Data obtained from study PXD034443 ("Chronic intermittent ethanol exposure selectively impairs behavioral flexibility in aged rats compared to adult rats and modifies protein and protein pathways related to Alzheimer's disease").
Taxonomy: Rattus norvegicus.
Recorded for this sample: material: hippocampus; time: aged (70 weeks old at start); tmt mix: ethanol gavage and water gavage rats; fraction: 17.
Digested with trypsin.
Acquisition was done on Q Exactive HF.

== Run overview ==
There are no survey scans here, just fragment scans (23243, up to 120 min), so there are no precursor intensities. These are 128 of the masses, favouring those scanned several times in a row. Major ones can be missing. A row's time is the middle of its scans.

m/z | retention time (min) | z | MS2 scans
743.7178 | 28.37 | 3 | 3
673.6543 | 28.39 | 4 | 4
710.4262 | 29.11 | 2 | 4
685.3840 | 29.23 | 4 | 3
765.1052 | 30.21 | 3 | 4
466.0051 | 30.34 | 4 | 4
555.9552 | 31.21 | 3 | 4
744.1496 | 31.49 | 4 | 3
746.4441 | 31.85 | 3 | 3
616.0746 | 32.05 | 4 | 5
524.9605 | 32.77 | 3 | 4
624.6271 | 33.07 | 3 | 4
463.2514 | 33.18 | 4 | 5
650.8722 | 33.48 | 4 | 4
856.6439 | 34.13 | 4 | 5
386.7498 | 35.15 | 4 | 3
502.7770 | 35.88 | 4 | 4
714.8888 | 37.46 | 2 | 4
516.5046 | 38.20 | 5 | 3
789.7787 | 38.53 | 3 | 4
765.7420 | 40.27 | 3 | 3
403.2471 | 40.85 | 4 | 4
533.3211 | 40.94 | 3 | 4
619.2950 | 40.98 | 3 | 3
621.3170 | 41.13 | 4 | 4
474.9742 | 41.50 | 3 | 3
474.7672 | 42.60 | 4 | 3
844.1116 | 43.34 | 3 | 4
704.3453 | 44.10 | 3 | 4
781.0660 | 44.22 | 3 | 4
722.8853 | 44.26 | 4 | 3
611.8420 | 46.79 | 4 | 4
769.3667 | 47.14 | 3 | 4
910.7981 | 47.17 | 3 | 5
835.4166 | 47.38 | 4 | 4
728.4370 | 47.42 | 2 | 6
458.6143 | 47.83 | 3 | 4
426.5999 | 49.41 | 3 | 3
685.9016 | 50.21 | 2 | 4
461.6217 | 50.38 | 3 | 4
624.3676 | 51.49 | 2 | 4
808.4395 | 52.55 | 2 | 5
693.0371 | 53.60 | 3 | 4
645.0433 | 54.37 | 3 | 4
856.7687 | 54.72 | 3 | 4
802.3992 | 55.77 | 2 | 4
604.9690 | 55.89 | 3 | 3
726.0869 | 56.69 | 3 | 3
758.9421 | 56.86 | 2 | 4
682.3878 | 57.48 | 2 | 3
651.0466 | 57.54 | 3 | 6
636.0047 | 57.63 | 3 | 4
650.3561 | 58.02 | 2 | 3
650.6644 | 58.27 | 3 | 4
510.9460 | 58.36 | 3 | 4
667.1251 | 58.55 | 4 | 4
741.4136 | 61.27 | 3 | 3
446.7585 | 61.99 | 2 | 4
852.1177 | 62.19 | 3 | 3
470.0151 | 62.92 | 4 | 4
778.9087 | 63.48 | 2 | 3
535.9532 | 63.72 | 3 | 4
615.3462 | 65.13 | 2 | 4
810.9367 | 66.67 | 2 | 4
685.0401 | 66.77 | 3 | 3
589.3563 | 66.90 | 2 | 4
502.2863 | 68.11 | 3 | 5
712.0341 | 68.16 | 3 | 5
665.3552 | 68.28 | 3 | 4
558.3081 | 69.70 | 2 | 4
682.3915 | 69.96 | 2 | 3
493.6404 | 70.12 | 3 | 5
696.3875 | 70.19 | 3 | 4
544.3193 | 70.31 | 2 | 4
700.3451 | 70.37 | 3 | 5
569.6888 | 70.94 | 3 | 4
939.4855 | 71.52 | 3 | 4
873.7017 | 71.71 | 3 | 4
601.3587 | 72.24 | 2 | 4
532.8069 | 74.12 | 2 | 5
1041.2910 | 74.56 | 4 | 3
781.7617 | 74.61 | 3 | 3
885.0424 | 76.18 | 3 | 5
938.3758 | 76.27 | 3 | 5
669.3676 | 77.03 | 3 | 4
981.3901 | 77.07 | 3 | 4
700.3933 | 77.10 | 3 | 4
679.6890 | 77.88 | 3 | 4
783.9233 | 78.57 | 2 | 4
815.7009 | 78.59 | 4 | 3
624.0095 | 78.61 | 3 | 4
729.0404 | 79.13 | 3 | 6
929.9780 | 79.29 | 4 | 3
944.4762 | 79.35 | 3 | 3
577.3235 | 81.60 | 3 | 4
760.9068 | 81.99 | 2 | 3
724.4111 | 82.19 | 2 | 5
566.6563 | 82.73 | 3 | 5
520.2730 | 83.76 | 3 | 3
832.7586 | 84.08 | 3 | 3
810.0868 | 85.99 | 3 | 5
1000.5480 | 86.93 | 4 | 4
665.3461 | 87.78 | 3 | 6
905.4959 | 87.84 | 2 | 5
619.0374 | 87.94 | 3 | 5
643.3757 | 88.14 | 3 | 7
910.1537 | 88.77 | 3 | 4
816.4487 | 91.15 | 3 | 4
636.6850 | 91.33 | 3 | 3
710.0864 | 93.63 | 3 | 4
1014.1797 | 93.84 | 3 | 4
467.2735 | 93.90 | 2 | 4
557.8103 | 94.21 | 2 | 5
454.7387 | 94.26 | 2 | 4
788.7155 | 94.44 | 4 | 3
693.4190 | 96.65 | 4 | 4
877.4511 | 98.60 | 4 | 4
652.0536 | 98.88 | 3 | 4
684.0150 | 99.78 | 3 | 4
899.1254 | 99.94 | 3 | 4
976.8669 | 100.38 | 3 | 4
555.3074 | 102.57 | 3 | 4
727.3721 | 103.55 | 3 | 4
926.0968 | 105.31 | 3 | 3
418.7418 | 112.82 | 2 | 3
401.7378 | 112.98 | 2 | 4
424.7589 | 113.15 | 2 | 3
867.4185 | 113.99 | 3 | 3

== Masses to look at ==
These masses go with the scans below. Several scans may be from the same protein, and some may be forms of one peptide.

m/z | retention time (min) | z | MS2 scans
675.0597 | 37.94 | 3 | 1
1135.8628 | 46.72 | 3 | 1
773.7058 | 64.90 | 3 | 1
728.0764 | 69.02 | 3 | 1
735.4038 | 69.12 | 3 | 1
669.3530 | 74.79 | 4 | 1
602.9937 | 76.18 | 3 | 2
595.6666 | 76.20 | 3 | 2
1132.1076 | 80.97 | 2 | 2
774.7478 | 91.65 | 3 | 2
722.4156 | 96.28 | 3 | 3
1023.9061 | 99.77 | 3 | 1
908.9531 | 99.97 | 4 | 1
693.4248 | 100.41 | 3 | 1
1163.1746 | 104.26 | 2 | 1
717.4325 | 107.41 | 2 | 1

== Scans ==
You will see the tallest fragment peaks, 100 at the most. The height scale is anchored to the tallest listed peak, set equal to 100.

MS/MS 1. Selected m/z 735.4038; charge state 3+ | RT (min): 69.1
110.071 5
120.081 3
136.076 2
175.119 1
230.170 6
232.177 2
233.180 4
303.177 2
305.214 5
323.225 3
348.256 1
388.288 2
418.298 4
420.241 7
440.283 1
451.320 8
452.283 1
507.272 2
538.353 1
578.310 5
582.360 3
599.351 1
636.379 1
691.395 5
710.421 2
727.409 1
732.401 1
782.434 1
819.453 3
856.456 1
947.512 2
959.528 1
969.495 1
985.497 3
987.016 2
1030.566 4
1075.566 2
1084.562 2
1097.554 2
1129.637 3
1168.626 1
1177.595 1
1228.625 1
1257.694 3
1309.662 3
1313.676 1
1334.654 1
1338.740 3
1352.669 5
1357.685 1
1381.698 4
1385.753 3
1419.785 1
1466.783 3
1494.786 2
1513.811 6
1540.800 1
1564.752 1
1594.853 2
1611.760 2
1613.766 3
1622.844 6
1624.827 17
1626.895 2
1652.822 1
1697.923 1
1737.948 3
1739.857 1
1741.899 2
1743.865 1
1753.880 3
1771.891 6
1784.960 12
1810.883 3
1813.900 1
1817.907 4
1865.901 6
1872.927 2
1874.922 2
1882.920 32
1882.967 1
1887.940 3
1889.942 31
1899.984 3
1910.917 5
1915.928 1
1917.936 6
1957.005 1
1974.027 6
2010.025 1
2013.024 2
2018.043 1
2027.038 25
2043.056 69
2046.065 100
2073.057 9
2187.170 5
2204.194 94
Match: no confident match

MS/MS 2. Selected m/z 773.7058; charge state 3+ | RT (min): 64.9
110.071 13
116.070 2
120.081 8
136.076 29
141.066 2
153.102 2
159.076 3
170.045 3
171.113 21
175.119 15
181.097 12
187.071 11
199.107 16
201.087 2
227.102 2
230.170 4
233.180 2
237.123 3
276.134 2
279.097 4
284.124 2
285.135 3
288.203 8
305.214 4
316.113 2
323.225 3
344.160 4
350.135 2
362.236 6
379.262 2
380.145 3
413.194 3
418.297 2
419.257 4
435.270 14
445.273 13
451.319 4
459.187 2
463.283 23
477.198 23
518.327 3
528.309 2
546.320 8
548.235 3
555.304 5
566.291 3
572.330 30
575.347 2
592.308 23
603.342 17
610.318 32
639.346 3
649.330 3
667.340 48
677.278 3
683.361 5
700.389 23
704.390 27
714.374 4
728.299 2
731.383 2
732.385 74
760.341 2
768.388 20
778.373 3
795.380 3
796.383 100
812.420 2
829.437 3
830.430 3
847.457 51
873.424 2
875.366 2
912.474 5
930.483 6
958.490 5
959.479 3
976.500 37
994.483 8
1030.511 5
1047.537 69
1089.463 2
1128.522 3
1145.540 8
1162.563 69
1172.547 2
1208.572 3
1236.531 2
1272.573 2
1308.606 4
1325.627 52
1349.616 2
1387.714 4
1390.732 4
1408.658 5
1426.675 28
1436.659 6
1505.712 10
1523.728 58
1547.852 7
Match: [TMTpro]-GTM[Oxidation]GEPTYDAEFQHFLR (near certain, 99%)
Matched peaks: 110.071 [immonium H] | 120.081 [immonium F] | 136.076 [immonium Y] | 159.076 [int GE-CO] | 171.113 [int PT-CO] | 175.119 [y1] | 181.097 [int PT-H2O] | 187.071 [int GE] | 199.107 [int PT] | 201.087 [int AE] | 227.102 [int EP] | 276.134 [int FQ] | 279.097 [int YD] | 284.124 [int GEP] | 285.135 [int HF] | 288.203 [y2] | 305.214 [intact tag] | 316.113 [int DAE] | 350.135 [int YDA] | 362.236 [b1] | 380.145 [int TYD] | 413.194 [int FQH] | 435.270 [y3] | 445.273 [b2-H2O] | 463.283 [b2] | 477.198 [int PTYD] | 546.320 [b3-CH4SO] | 548.235 [int PTYDA] | 555.304 [y4-NH3] | 572.330 [y4] | 592.308 [b3-H2O] | 603.342 [b4-CH4SO] | 610.318 [b3] | 639.346 [a4] | 649.330 [b4-H2O] | 667.340 [b4] | 677.278 [int PTYDAE] | 683.361 [y5-NH3] | 700.389 [y5] | 732.385 [b5-CH4SO] | 768.388 [a5] | 778.373 [b5-H2O] | 796.383 [b5] | 829.437 [b6-CH4SO] | 830.430 [y6-NH3] | 847.457 [y6] | 930.483 [b7-CH4SO] | 958.490 [y7-H2O] | 959.479 [y7-NH3] | 976.500 [y7] | 994.483 [b7] | 1030.511 [y8-NH3] | 1047.537 [y8] | 1145.540 [y9-NH3] | 1162.563 [y9] | 1208.572 [b9-CH4SO] | 1272.573 [b9] | 1308.606 [y10-NH3] | 1325.627 [y10] | 1408.658 [y11-H2O] | 1426.675 [y11] | 1505.712 [y12-H2O] | 1523.728 [y12]

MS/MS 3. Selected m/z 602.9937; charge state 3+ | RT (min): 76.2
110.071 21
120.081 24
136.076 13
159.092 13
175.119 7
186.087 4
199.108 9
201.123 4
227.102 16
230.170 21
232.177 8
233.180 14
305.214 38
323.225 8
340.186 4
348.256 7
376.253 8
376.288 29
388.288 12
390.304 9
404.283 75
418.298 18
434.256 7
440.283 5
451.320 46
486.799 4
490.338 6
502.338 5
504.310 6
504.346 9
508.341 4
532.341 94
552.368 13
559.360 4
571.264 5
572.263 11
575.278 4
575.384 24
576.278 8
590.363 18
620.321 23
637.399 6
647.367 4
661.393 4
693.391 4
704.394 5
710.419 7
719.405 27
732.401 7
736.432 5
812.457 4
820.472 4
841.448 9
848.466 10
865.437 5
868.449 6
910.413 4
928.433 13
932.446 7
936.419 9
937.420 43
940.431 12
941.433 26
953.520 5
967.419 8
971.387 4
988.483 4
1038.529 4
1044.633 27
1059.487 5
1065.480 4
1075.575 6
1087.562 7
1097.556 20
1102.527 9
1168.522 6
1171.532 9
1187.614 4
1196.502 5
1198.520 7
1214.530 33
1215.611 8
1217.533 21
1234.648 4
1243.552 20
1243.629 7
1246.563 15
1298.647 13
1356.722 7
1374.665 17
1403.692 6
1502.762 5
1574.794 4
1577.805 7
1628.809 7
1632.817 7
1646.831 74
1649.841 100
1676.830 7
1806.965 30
Match: [TMTpro]-VWEQIDQMK[TMTpro], carrying a sodium ion in place of a proton (+21.982 Da) at an undetermined site (very likely, 90%)
Matched peaks: 159.092 [immonium W] | 305.214 [intact tag] | 376.288 [a1] | 404.283 [b1] | 451.320 [y1] | 590.363 [b2] | 693.391 [y3-NH3] | 710.419 [y3] | 719.405 [b3] | 1097.556 [b6] | 1403.692 [y8] | 1806.965 [precursor]

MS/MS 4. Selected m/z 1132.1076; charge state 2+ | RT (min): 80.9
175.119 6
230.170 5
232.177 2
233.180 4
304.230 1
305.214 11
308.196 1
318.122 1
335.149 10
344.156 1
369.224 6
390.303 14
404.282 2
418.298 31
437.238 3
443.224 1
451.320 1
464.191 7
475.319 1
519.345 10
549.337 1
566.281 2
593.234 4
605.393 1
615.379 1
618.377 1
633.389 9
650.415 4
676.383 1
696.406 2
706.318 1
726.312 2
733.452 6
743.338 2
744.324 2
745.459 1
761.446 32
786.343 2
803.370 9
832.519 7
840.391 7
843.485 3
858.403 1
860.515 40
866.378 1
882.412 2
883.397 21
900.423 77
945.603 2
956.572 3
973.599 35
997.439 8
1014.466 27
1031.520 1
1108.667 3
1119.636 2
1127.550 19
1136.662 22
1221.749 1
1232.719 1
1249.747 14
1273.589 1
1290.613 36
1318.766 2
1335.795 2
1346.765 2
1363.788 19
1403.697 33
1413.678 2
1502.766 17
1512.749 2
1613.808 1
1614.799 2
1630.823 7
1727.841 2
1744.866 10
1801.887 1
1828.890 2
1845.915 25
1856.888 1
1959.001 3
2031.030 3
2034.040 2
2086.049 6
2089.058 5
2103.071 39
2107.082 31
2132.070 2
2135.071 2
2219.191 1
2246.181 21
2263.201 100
Match: [TMTpro]-ITNQVIYLNPPIEEC[Carbamidomethyl]R (near certain, 99%)
Matched peaks: 175.119 [y1] | 305.214 [intact tag] | 308.196 [int PPI] | 318.122 [y2-NH3] | 335.149 [y2] | 344.156 [int TNQ] | 390.303 [a1] | 418.298 [b1] | 437.238 [int PPIE] | 443.224 [int TNQV] | 464.191 [y3] | 519.345 [b2] | 566.281 [int PPIEE] | 593.234 [y4] | 605.393 [a3] | 615.379 [b3-H2O] | 633.389 [b3] | 706.318 [y5] | 726.312 [int PPIEEC[Carbamidomethyl]] | 733.452 [a4] | 761.446 [b4] | 786.343 [y6-NH3] | 803.370 [y6] | 832.519 [a5] | 843.485 [b5-NH3] | 860.515 [b5] | 882.412 [y7-H2O] | 883.397 [y7-NH3] | 900.423 [y7] | 945.603 [a6] | 956.572 [b6-NH3] | 973.599 [b6] | 997.439 [y8-NH3] | 1014.466 [y8] | 1108.667 [a7] | 1119.636 [b7-NH3] | 1127.550 [y9] | 1136.662 [b7] | 1221.749 [a8] | 1232.719 [b8-NH3] | 1249.747 [b8] | 1273.589 [y10-NH3] | 1290.613 [y10] | 1335.795 [a9] | 1346.765 [b9-NH3] | 1363.788 [b9] | 1403.697 [y11] | 1502.766 [y12] | 1613.808 [y13-NH3] | 1614.799 [y13-NH3 13C] | 1630.823 [y13] | 1727.841 [y14-NH3] | 1744.866 [y14] | 1828.890 [y15-NH3] | 1845.915 [y15] | 2263.201 [precursor]

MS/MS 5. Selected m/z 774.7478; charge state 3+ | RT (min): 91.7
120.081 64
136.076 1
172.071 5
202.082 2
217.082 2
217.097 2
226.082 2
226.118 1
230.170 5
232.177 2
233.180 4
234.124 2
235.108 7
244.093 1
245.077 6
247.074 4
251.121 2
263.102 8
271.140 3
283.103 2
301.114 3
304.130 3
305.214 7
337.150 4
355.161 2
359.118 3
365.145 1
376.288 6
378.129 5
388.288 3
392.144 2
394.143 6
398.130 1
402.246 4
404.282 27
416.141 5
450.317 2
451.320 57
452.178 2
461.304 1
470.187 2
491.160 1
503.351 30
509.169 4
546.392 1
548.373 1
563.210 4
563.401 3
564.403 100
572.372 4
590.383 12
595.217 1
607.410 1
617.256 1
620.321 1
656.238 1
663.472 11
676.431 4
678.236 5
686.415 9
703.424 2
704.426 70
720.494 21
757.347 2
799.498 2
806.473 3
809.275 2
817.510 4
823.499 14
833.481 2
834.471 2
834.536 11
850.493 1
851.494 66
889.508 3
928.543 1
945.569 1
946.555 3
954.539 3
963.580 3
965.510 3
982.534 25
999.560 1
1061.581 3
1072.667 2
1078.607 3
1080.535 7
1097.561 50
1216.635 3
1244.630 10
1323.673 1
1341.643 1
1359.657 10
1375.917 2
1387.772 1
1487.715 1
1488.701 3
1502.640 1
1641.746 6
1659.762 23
Match: [TMTpro]-VVSNFMDFDENGVLK[TMTpro] (near certain, 99%)
Matched peaks: 120.081 [immonium F] | 172.071 [int NG] | 202.082 [int SN] | 217.082 [int DE-CO] | 226.082 [int EN-H2O] | 235.108 [int DF-CO] | 244.093 [int EN] | 245.077 [int DE] | 247.074 [int MD] | 263.102 [int DF] | 271.140 [int NGV] | 283.103 [int ENG-H2O] | 301.114 [int ENG] | 305.214 [intact tag] | 359.118 [int DEN] | 376.288 [a1] | 378.129 [int DFD] | 392.144 [int FDE] | 394.143 [int FMD] | 404.282 [b1] | 416.141 [int DENG] | 451.320 [y1] | 503.351 [b2] | 509.169 [int MDFD] | 546.392 [y2-H2O] | 564.403 [y2] | 572.372 [b3-H2O] | 590.383 [b3] | 663.472 [y3] | 676.431 [a4] | 686.415 [b4-H2O] | 704.426 [b4] | 720.494 [y4] | 817.510 [y5-NH3] | 823.499 [a5] | 833.481 [b5-H2O] | 834.471 [b5-NH3] | 834.536 [y5] | 851.494 [b5] | 945.569 [y6-H2O] | 946.555 [y6-NH3] | 954.539 [a6] | 963.580 [y6] | 965.510 [b6-NH3] | 982.534 [b6] | 1061.581 [y7-NH3] | 1078.607 [y7] | 1080.535 [b7-NH3] | 1097.561 [b7] | 1216.635 [a8] | 1244.630 [b8] | 1323.673 [y9-NH3] | 1341.643 [b9-H2O] | 1359.657 [b9] | 1488.701 [b10] | 1641.746 [b12-H2O] | 1659.762 [b12]

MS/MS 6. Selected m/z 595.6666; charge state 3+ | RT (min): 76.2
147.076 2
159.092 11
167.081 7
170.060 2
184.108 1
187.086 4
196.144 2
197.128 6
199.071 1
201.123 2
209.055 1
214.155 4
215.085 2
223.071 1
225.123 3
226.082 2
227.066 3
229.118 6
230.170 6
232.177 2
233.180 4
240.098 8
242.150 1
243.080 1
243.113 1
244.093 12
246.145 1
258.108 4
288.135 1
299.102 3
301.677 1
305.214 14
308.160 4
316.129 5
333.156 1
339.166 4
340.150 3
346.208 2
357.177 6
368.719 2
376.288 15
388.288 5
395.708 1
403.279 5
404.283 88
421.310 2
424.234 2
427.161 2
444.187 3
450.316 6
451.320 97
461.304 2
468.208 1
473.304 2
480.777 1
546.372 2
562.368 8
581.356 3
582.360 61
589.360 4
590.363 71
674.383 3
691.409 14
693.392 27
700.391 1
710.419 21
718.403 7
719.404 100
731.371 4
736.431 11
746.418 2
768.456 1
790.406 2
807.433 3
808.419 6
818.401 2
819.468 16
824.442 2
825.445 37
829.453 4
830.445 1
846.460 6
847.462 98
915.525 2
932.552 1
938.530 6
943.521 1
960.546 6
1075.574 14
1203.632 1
Relative to scan 3, this peptide measures about 21.98 Da lighter. Shared peaks include scan 3's b1, b2, b3, y1 and y3. Moved by the same mass: scan 3's b6 to 1075.574.
Match: [TMTpro]-VWEQIDQMK[TMTpro] (near certain, 99%)
Matched peaks: 159.092 [immonium W] | 201.123 [int ID-CO] | 214.155 [int QI-CO] | 229.118 [int ID] | 240.098 [int EQ-H2O] | 242.150 [int QI] | 244.093 [int DQ] | 258.108 [int EQ] | 288.135 [int WE-CO] | 305.214 [intact tag] | 316.129 [int WE] | 357.177 [int QID] | 376.288 [a1] | 404.283 [b1] | 444.187 [int WEQ] | 451.320 [y1] | 562.368 [a2] | 582.360 [y2] | 590.363 [b2] | 691.409 [a3] | 693.392 [y3-NH3] | 710.419 [y3] | 719.404 [b3] | 807.433 [y4-H2O] | 808.419 [y4-NH3] | 819.468 [a4] | 825.445 [y4] | 829.453 [b4-H2O] | 847.462 [b4] | 932.552 [a5] | 938.530 [y5] | 943.521 [b5-NH3] | 960.546 [b5] | 1075.574 [b6] | 1203.632 [b7]

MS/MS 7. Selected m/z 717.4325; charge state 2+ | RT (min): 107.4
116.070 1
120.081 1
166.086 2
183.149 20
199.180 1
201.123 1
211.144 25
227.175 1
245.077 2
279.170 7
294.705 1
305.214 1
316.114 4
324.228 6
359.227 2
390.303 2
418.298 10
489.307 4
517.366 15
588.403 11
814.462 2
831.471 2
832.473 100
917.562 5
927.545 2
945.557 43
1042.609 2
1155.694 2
Match: [TMTpro]-LVAEDIPLLF (near certain, 99%)
Matched peaks: 120.081 [immonium F] | 166.086 [y1] | 183.149 [int IP-CO] | 199.180 [int LL-CO] | 211.144 [int IP] | 227.175 [int LL] | 245.077 [int ED] | 279.170 [y2] | 305.214 [intact tag] | 316.114 [int AED] | 324.228 [int IPL] | 390.303 [a1] | 418.298 [b1] | 489.307 [y4] | 517.366 [b2] | 588.403 [b3] | 814.462 [b5-H2O] | 832.473 [b5] | 917.562 [a6] | 927.545 [b6-H2O] | 945.557 [b6] | 1042.609 [b7] | 1155.694 [b8]

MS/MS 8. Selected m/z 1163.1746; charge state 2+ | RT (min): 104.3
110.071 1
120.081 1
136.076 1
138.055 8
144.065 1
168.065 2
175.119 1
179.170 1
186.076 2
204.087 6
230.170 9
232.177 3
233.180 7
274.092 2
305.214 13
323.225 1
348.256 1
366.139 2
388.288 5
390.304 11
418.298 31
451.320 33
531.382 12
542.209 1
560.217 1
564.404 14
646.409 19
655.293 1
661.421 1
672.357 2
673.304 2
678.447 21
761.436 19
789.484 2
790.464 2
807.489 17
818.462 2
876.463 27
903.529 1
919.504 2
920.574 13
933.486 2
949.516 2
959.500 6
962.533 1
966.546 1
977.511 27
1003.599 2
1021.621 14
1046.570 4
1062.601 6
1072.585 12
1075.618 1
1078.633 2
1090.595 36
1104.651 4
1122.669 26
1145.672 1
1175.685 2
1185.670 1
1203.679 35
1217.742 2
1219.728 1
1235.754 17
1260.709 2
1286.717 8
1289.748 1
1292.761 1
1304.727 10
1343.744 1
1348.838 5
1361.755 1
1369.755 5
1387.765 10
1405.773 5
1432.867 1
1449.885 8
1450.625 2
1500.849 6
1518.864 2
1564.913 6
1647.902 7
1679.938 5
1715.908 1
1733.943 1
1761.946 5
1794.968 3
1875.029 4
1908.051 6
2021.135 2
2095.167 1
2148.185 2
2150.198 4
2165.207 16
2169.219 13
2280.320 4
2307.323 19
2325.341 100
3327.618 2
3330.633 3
Match: [TMTpro]-ILDDDTIITTLENLK[TMTpro] (near certain, 99%)
Matched peaks: 305.214 [intact tag] | 390.304 [a1] | 418.298 [b1] | 451.320 [y1] | 531.382 [b2] | 564.404 [y2] | 646.409 [b3] | 661.421 [y3-NH3] | 678.447 [y3] | 761.436 [b4] | 789.484 [y4-H2O] | 790.464 [y4-NH3] | 807.489 [y4] | 876.463 [b5] | 920.574 [y5] | 949.516 [a6] | 959.500 [b6-H2O] | 977.511 [b6] | 1021.621 [y6] | 1062.601 [a7] | 1072.585 [b7-H2O] | 1090.595 [b7] | 1104.651 [y7-H2O] | 1122.669 [y7] | 1175.685 [a8] | 1185.670 [b8-H2O] | 1203.679 [b8] | 1217.742 [y8-H2O] | 1235.754 [y8] | 1286.717 [b9-H2O] | 1304.727 [b9] | 1348.838 [y9] | 1387.765 [b10-H2O] | 1405.773 [b10] | 1432.867 [y10-NH3] | 1449.885 [y10] | 1500.849 [b11-H2O] | 1518.864 [b11] | 1564.913 [y11] | 1647.902 [b12] | 1679.938 [y12] | 1733.943 [a13] | 1761.946 [b13] | 1794.968 [y13] | 1875.029 [b14] | 1908.051 [y14] | 2325.341 [precursor]

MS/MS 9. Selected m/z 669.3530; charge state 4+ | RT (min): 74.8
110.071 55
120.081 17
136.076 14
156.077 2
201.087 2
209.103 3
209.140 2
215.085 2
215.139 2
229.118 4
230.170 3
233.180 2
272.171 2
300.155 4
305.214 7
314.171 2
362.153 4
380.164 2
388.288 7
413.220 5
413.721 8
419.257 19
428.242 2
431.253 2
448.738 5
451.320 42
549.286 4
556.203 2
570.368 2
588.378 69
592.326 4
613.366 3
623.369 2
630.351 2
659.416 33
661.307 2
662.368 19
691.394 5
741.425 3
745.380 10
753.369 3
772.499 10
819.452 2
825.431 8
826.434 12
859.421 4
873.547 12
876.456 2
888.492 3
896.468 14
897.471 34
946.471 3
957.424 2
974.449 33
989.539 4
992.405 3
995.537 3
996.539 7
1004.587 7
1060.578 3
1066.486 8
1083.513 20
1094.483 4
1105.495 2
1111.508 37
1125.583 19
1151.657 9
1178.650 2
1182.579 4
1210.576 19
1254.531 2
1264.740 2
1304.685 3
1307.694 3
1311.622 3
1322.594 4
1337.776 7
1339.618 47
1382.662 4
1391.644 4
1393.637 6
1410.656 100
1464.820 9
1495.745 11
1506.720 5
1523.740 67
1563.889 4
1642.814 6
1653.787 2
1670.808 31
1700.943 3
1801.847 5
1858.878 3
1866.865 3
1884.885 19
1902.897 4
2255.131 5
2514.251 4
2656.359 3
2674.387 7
Match: [TMTpro]-NPNDNDHVEAIFMTLAHK[TMTpro] (near certain, 99%)
Matched peaks: 110.071 [immonium H] | 120.081 [immonium F] | 201.087 [int EA] | 209.103 [int AH] | 215.139 [int TL] | 229.118 [int VE] | 300.155 [int VEA] | 305.214 [intact tag] | 314.171 [int EAI] | 362.153 [int FMT-H2O] | 380.164 [int FMT] | 419.257 [b1] | 451.320 [y1] | 556.203 [int PNDND] | 570.368 [y2-H2O] | 588.378 [y2] | 630.351 [b3] | 659.416 [y3] | 661.307 [b9-H2O²⁺] | 745.380 [b4] | 753.369 [b11-H2O²⁺] | 772.499 [y4] | 859.421 [b5] | 873.547 [y5] | 957.424 [b6-NH3] | 974.449 [b6] | 1004.587 [y6] | 1083.513 [a7] | 1094.483 [b7-NH3] | 1111.508 [b7] | 1151.657 [y7] | 1182.579 [a8] | 1210.576 [b8] | 1264.740 [y8] | 1311.622 [a9] | 1322.594 [b9-NH3] | 1339.618 [b9] | 1382.662 [a10] | 1393.637 [b10-NH3] | 1410.656 [b10] | 1464.820 [y10] | 1495.745 [a11] | 1506.720 [b11-NH3] | 1523.740 [b11] | 1563.889 [y11] | 1642.814 [a12] | 1653.787 [b12-NH3] | 1670.808 [b12] | 1700.943 [y12] | 1801.847 [b13] | 1884.885 [b14-H2O] | 1902.897 [b14] | 2674.387 [precursor]

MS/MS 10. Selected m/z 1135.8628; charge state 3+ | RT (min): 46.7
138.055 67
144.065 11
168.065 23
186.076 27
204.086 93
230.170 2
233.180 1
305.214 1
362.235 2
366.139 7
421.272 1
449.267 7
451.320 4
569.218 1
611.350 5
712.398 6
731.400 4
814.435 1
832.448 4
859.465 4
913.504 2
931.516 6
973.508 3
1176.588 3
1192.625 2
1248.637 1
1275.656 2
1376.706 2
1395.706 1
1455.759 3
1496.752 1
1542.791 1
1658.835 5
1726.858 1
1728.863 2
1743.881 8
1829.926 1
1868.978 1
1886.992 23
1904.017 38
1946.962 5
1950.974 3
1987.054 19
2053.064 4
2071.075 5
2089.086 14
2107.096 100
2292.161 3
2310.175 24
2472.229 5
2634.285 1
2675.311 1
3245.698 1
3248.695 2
Match: [TMTpro]-GSPGQTVN[Glycan:HexNAc5Hex3]FTC[Carbamidomethyl]K[TMTpro] (very likely, 90%)
Matched peaks: 138.055 [HexNAc fragment] | 144.065 [HexNAc fragment] | 168.065 [HexNAc-2H2O] | 186.076 [HexNAc-H2O] | 204.086 [HexNAc] | 305.214 [intact tag] | 362.235 [b1] | 366.139 [HexHexNAc] | 421.272 [a2] | 449.267 [b2] | 451.320 [y1] | 611.350 [y2] | 712.398 [y3] | 731.400 [b5] | 814.435 [b6-H2O] | 832.448 [b6] | 859.465 [y4] | 913.504 [b7-H2O] | 931.516 [b7] | 973.508 [y5] | 1192.625 [b9] | 1275.656 [b10-H2O] | 1455.759 [y10] | 1542.791 [y11] | 1904.017 [Y0] | 2107.096 [Y1] | 2310.175 [Y2] | 2472.229 [Y3] | 2634.285 [Y4]

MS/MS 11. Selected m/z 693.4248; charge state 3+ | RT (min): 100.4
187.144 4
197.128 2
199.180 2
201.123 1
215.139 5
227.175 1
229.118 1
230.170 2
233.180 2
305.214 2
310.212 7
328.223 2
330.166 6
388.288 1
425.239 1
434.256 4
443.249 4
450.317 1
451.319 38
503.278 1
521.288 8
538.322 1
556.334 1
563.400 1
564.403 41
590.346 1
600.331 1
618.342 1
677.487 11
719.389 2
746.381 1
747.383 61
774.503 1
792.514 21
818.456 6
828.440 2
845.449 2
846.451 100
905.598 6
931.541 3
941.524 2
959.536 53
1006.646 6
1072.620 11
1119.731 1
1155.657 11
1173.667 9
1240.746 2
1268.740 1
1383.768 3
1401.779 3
Match: [TMTpro]-ESPEVLLTLDILK[TMTpro] (near certain, 99%)
Matched peaks: 187.144 [int LT-CO] | 197.128 [int LT-H2O] | 199.180 [int LL-CO] | 201.123 [int EV-CO] | 215.139 [int LT] | 227.175 [int LL] | 229.118 [int EV] | 305.214 [intact tag] | 310.212 [int LLT-H2O] | 328.223 [int LLT] | 330.166 [int TLD] | 434.256 [b1] | 443.249 [int LTLD] | 451.319 [y1] | 503.278 [b2-H2O] | 521.288 [b2] | 564.403 [y2] | 590.346 [a3] | 600.331 [b3-H2O] | 618.342 [b3] | 677.487 [y3] | 719.389 [a4] | 747.383 [b4] | 774.503 [y4-H2O] | 792.514 [y4] | 818.456 [a5] | 828.440 [b5-H2O] | 846.451 [b5] | 905.598 [y5] | 931.541 [a6] | 941.524 [b6-H2O] | 959.536 [b6] | 1006.646 [y6] | 1072.620 [b7] | 1119.731 [y7] | 1155.657 [b8-H2O] | 1173.667 [b8] | 1268.740 [b9-H2O] | 1383.768 [b10-H2O] | 1401.779 [b10]

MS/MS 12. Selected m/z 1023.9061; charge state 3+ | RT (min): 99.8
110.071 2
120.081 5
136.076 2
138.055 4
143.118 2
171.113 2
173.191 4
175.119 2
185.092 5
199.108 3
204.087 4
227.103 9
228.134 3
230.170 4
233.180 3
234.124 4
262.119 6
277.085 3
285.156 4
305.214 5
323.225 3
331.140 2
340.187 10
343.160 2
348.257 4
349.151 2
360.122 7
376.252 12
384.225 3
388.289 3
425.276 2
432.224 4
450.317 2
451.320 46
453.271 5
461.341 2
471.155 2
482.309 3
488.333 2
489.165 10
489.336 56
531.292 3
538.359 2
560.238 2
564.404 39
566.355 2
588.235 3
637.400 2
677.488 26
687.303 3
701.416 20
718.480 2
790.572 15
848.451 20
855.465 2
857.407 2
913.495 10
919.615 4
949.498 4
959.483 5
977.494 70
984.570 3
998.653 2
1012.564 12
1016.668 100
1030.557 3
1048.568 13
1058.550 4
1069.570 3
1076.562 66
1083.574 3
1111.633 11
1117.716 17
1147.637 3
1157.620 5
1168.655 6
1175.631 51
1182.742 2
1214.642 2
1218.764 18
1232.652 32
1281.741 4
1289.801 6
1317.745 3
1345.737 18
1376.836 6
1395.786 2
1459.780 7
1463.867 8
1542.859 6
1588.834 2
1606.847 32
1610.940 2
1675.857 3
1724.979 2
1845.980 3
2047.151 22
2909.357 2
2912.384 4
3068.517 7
Match: [TMTpro]-ALPDM[Oxidation]EVVGLNFSSATTPELLLK[TMTpro] (near certain, 99%)
Matched peaks: 120.081 [immonium F] | 143.118 [int GL-CO] | 171.113 [int GL] | 199.108 [int TP] | 227.103 [int PE] | 228.134 [int LN] | 234.124 [int NF-CO] | 262.119 [int NF] | 277.085 [int M[Oxidation]E] | 285.156 [int GLN] | 305.214 [intact tag] | 331.140 [int NFS-H2O] | 340.187 [int PEL] | 348.257 [a1] | 349.151 [int NFS] | 360.122 [int PDM[Oxidation]] | 376.252 [b1] | 384.225 [int VGLN] | 432.224 [int GLNF] | 451.320 [y1] | 453.271 [int PELL] | 461.341 [a2] | 489.165 [int PDM[Oxidation]E] | 489.336 [b2] | 564.404 [y2] | 566.355 [int PELLL] | 588.235 [int PDM[Oxidation]EV] | 677.488 [y3] | 687.303 [int PDM[Oxidation]EVV] | 701.416 [b4] | 790.572 [y4] | 848.451 [b5] | 913.495 [b6-CH4SO] | 919.615 [y5] | 949.498 [a6] | 959.483 [b6-H2O] | 977.494 [b6] | 998.653 [y6-H2O] | 1012.564 [b7-CH4SO] | 1016.668 [y6] | 1048.568 [a7] | 1058.550 [b7-H2O] | 1076.562 [b7] | 1111.633 [y18²⁺] | 1117.716 [y7] | 1147.637 [a8] | 1157.620 [b8-H2O] | 1168.655 [b9-CH4SO] | 1175.631 [b8] | 1214.642 [b9-H2O] | 1218.764 [y8] | 1232.652 [b9] | 1281.741 [b10-CH4SO] | 1289.801 [y9] | 1317.745 [a10] | 1345.737 [b10] | 1376.836 [y10] | 1395.786 [b11-CH4SO] | 1459.780 [b11] | 1463.867 [y11] | 1542.859 [b12-CH4SO] | 1588.834 [b12-H2O] | 1606.847 [b12] | 1610.940 [y12] | 1675.857 [b13-H2O] | 1724.979 [y13]

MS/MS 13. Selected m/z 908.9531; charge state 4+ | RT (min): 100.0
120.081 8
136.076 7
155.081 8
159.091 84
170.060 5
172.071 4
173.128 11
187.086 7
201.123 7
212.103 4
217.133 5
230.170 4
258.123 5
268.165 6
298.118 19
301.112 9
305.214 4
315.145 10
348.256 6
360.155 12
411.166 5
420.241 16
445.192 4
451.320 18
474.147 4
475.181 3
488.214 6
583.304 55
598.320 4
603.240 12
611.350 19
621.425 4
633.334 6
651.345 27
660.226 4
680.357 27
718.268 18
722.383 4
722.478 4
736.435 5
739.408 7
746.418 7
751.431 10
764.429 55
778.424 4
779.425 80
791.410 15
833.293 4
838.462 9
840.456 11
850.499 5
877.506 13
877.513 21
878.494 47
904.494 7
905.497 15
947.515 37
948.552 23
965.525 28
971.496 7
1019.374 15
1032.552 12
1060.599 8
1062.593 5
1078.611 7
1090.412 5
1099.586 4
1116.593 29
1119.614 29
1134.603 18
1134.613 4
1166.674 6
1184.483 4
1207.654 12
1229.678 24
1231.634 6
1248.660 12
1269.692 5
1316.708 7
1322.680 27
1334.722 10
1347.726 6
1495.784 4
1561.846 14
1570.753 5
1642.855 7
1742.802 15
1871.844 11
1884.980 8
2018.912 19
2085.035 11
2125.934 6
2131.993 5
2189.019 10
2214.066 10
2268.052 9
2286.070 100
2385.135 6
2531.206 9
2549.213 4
Match: [TMTpro]-MNTLLANGEVPGLFEGDEYATLMTQC[Carbamidomethyl]K[TMTpro] with a sodium ion in place of a proton (+21.982 Da) (unlocalised) (very likely, 90%)
Matched peaks: 120.081 [immonium F] | 136.076 [immonium Y] | 268.165 [int PGL] | 301.112 [int NGE] | 305.214 [intact tag] | 451.320 [y1] | 611.350 [y2] | 633.334 [b3-H2O] | 651.345 [b3] | 722.383 [y3-NH3] | 736.435 [a4] | 739.408 [y3] | 746.418 [b4-H2O] | 764.429 [b4] | 840.456 [y4] | 877.513 [b5] | 948.552 [b6] | 971.496 [y5] | 1062.593 [b7] | 1119.614 [b8] | 1231.634 [b9-NH3] | 1248.660 [b9] | 1347.726 [b10] | 1742.802 [y12] | 1871.844 [y13] | 2018.912 [y14] | 2085.035 [b17] | 2131.993 [y15] | 2189.019 [y16] | 2214.066 [b18] | 2268.052 [y17-H2O] | 2286.070 [y17] | 2385.135 [y18] | 2531.206 [b21-H2O] | 2549.213 [b21]

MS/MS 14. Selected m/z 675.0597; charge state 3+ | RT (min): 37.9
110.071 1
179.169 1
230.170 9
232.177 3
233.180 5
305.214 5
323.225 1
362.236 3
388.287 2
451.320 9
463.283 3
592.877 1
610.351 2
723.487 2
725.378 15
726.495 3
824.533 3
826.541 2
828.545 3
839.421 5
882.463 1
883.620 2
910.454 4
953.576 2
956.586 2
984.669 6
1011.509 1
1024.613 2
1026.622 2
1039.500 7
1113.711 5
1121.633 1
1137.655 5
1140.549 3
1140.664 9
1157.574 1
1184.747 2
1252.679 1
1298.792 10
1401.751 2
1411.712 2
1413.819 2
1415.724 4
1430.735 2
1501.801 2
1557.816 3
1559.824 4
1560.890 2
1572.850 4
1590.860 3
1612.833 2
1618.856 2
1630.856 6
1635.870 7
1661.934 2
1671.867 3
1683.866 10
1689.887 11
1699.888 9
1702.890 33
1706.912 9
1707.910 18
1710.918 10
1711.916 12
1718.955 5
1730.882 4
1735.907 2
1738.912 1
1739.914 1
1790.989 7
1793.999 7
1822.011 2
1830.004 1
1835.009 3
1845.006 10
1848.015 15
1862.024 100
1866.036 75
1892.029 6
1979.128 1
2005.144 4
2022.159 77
Match: [TMTpro]-GTFDNAETK[TMTpro]K[TMTpro] (very likely, 90%)
Matched peaks: 305.214 [intact tag] | 362.236 [b1] | 451.320 [y1] | 463.283 [b2] | 592.877 [y5²⁺] | 610.351 [b3] | 725.378 [b4] | 839.421 [b5] | 882.463 [a6] | 883.620 [y2] | 910.454 [b6] | 984.669 [y3] | 1011.509 [a7] | 1039.500 [b7] | 1113.711 [y4] | 1140.549 [b8] | 1184.747 [y5] | 1298.792 [y6] | 1413.819 [y7] | 1560.890 [y8] | 1572.850 [b9] | 1661.934 [y9]

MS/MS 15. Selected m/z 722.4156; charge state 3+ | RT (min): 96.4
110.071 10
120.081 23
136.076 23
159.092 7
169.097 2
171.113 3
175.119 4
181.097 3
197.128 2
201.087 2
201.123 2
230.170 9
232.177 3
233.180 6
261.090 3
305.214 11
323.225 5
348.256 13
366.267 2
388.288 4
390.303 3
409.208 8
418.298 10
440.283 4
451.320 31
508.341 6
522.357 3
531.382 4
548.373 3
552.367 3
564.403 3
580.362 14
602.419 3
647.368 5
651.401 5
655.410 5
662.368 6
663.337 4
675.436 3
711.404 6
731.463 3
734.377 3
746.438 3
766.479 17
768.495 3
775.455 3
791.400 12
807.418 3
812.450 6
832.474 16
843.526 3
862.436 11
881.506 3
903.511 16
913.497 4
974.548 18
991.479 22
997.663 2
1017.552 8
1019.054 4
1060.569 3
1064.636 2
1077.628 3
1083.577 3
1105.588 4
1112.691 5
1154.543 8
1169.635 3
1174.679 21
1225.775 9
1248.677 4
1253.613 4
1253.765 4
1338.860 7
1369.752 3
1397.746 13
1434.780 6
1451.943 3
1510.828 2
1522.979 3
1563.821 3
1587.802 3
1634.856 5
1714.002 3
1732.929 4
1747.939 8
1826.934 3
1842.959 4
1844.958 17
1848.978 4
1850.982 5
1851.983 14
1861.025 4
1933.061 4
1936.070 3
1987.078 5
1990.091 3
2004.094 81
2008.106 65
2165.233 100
Match: [TMTpro]-LLAESVTEVEIFGK[TMTpro] with a sodium ion in place of a proton (+21.982 Da); the site is not settled (toss-up, 40%)
Matched peaks: 120.081 [immonium F] | 305.214 [intact tag] | 390.303 [a1] | 418.298 [b1] | 451.320 [y1] | 508.341 [y2] | 531.382 [b2] | 602.419 [b3] | 655.410 [y3] | 731.463 [b4] | 768.495 [y4] | 1248.677 [y8] | 1369.752 [a10] | 1397.746 [b10] | 1434.780 [y10] | 1510.828 [b11] | 1563.821 [y11] | 1634.856 [y12] | 1747.939 [y13] | 2165.233 [precursor]

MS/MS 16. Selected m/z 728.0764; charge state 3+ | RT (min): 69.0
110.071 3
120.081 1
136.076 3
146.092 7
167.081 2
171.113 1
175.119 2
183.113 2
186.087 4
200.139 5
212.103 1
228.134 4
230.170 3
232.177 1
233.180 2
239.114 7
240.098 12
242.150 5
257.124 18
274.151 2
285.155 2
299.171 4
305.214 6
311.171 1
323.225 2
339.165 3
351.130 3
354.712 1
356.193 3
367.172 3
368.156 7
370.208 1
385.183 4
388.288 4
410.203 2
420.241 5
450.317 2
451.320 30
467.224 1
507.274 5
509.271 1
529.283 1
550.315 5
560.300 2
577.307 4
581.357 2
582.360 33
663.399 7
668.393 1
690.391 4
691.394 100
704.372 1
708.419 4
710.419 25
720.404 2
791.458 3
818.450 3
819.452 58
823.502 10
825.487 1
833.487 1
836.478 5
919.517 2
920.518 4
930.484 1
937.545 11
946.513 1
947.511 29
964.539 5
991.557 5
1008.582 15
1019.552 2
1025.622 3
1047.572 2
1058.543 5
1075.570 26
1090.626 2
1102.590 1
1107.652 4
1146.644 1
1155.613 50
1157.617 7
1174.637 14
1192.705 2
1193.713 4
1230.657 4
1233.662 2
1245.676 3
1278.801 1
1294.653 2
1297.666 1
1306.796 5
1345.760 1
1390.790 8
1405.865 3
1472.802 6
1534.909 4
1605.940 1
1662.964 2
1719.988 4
Match: [TMTpro]-DSAIQQQVANLQMK[TMTpro] (near certain, 99%)
Matched peaks: 171.113 [int VA] | 186.087 [int AN] | 200.139 [int QV-CO] | 228.134 [int QV] | 242.150 [int IQ] | 257.124 [int QQ] | 285.155 [int VAN] | 299.171 [int QVA] | 305.214 [intact tag] | 356.193 [int QQV] | 370.208 [int IQQ] | 385.183 [int QQQ] | 420.241 [b1] | 451.320 [y1] | 507.274 [b2] | 550.315 [a3] | 560.300 [b3-H2O] | 582.360 [y2] | 663.399 [a4] | 691.394 [b4] | 710.419 [y3] | 791.458 [a5] | 819.452 [b5] | 823.502 [y4] | 919.517 [a6] | 920.518 [y5-NH3] | 930.484 [b6-NH3] | 937.545 [y5] | 947.511 [b6] | 991.557 [y6-NH3] | 1008.582 [y6] | 1047.572 [a7] | 1058.543 [b7-NH3] | 1075.570 [b7] | 1090.626 [y7-NH3] | 1107.652 [y7] | 1146.644 [a8] | 1157.617 [b8-NH3] | 1174.637 [b8] | 1245.676 [b9] | 1472.802 [b11]

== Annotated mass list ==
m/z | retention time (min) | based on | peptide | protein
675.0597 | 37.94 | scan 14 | [TMTpro]-GTFDNAETK[TMTpro]K[TMTpro] | Dync1h1
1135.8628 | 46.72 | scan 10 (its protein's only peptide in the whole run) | [TMTpro]-GSPGQTVN[Glycan:HexNAc5Hex3]FTC[Carbamidomethyl]K[TMTpro] | Sirpa (rests on one peptide)
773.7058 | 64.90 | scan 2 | [TMTpro]-GTM[Oxidation]GEPTYDAEFQHFLR | Dync1h1
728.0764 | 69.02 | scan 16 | [TMTpro]-DSAIQQQVANLQMK[TMTpro] | Dync1h1
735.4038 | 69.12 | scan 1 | unknown | -
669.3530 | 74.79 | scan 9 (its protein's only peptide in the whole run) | [TMTpro]-NPNDNDHVEAIFMTLAHK[TMTpro] | Rab33b (rests on one peptide)
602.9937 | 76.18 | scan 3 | [TMTpro]-VWEQIDQMK[TMTpro] plus a sodium ion in place of a proton (+21.982 Da), site not determined | Dync1h1
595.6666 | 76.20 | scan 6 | [TMTpro]-VWEQIDQMK[TMTpro] | Dync1h1
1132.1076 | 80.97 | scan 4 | [TMTpro]-ITNQVIYLNPPIEEC[Carbamidomethyl]R | Dync1h1
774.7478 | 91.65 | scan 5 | [TMTpro]-VVSNFMDFDENGVLK[TMTpro] | Nt5c3a
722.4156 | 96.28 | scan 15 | [TMTpro]-LLAESVTEVEIFGK[TMTpro] with a sodium ion in place of a proton (+21.982 Da) (unlocalised) (only a guess) | Dync1h1, if the peptide is right
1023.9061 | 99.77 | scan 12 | [TMTpro]-ALPDM[Oxidation]EVVGLNFSSATTPELLLK[TMTpro] | Dync1h1
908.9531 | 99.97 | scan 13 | [TMTpro]-MNTLLANGEVPGLFEGDEYATLMTQC[Carbamidomethyl]K[TMTpro], carrying a sodium ion in place of a proton (+21.982 Da) at an undetermined site | Dync1h1
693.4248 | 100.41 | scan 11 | [TMTpro]-ESPEVLLTLDILK[TMTpro] | Dync1h1
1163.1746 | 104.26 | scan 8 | [TMTpro]-ILDDDTIITTLENLK[TMTpro] | Dync1h1
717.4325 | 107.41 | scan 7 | [TMTpro]-LVAEDIPLLF | Dync1h1

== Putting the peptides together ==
- Scans 2, 3, 4, 6, 7, 8, 11, 12, 13, 14 and 16: 10 peptides of Cytoplasmic dynein 1 heavy chain 1 (Dync1h1, P38650). These scans cover residues 291-303, 962-977, 1089-1098, 1227-1240, 1337-1345, 2147-2156, 2609-2631, 3006-3032, 3758-3772 and 3892-3908 of its 4644 residues. Scan 15 may belong here too.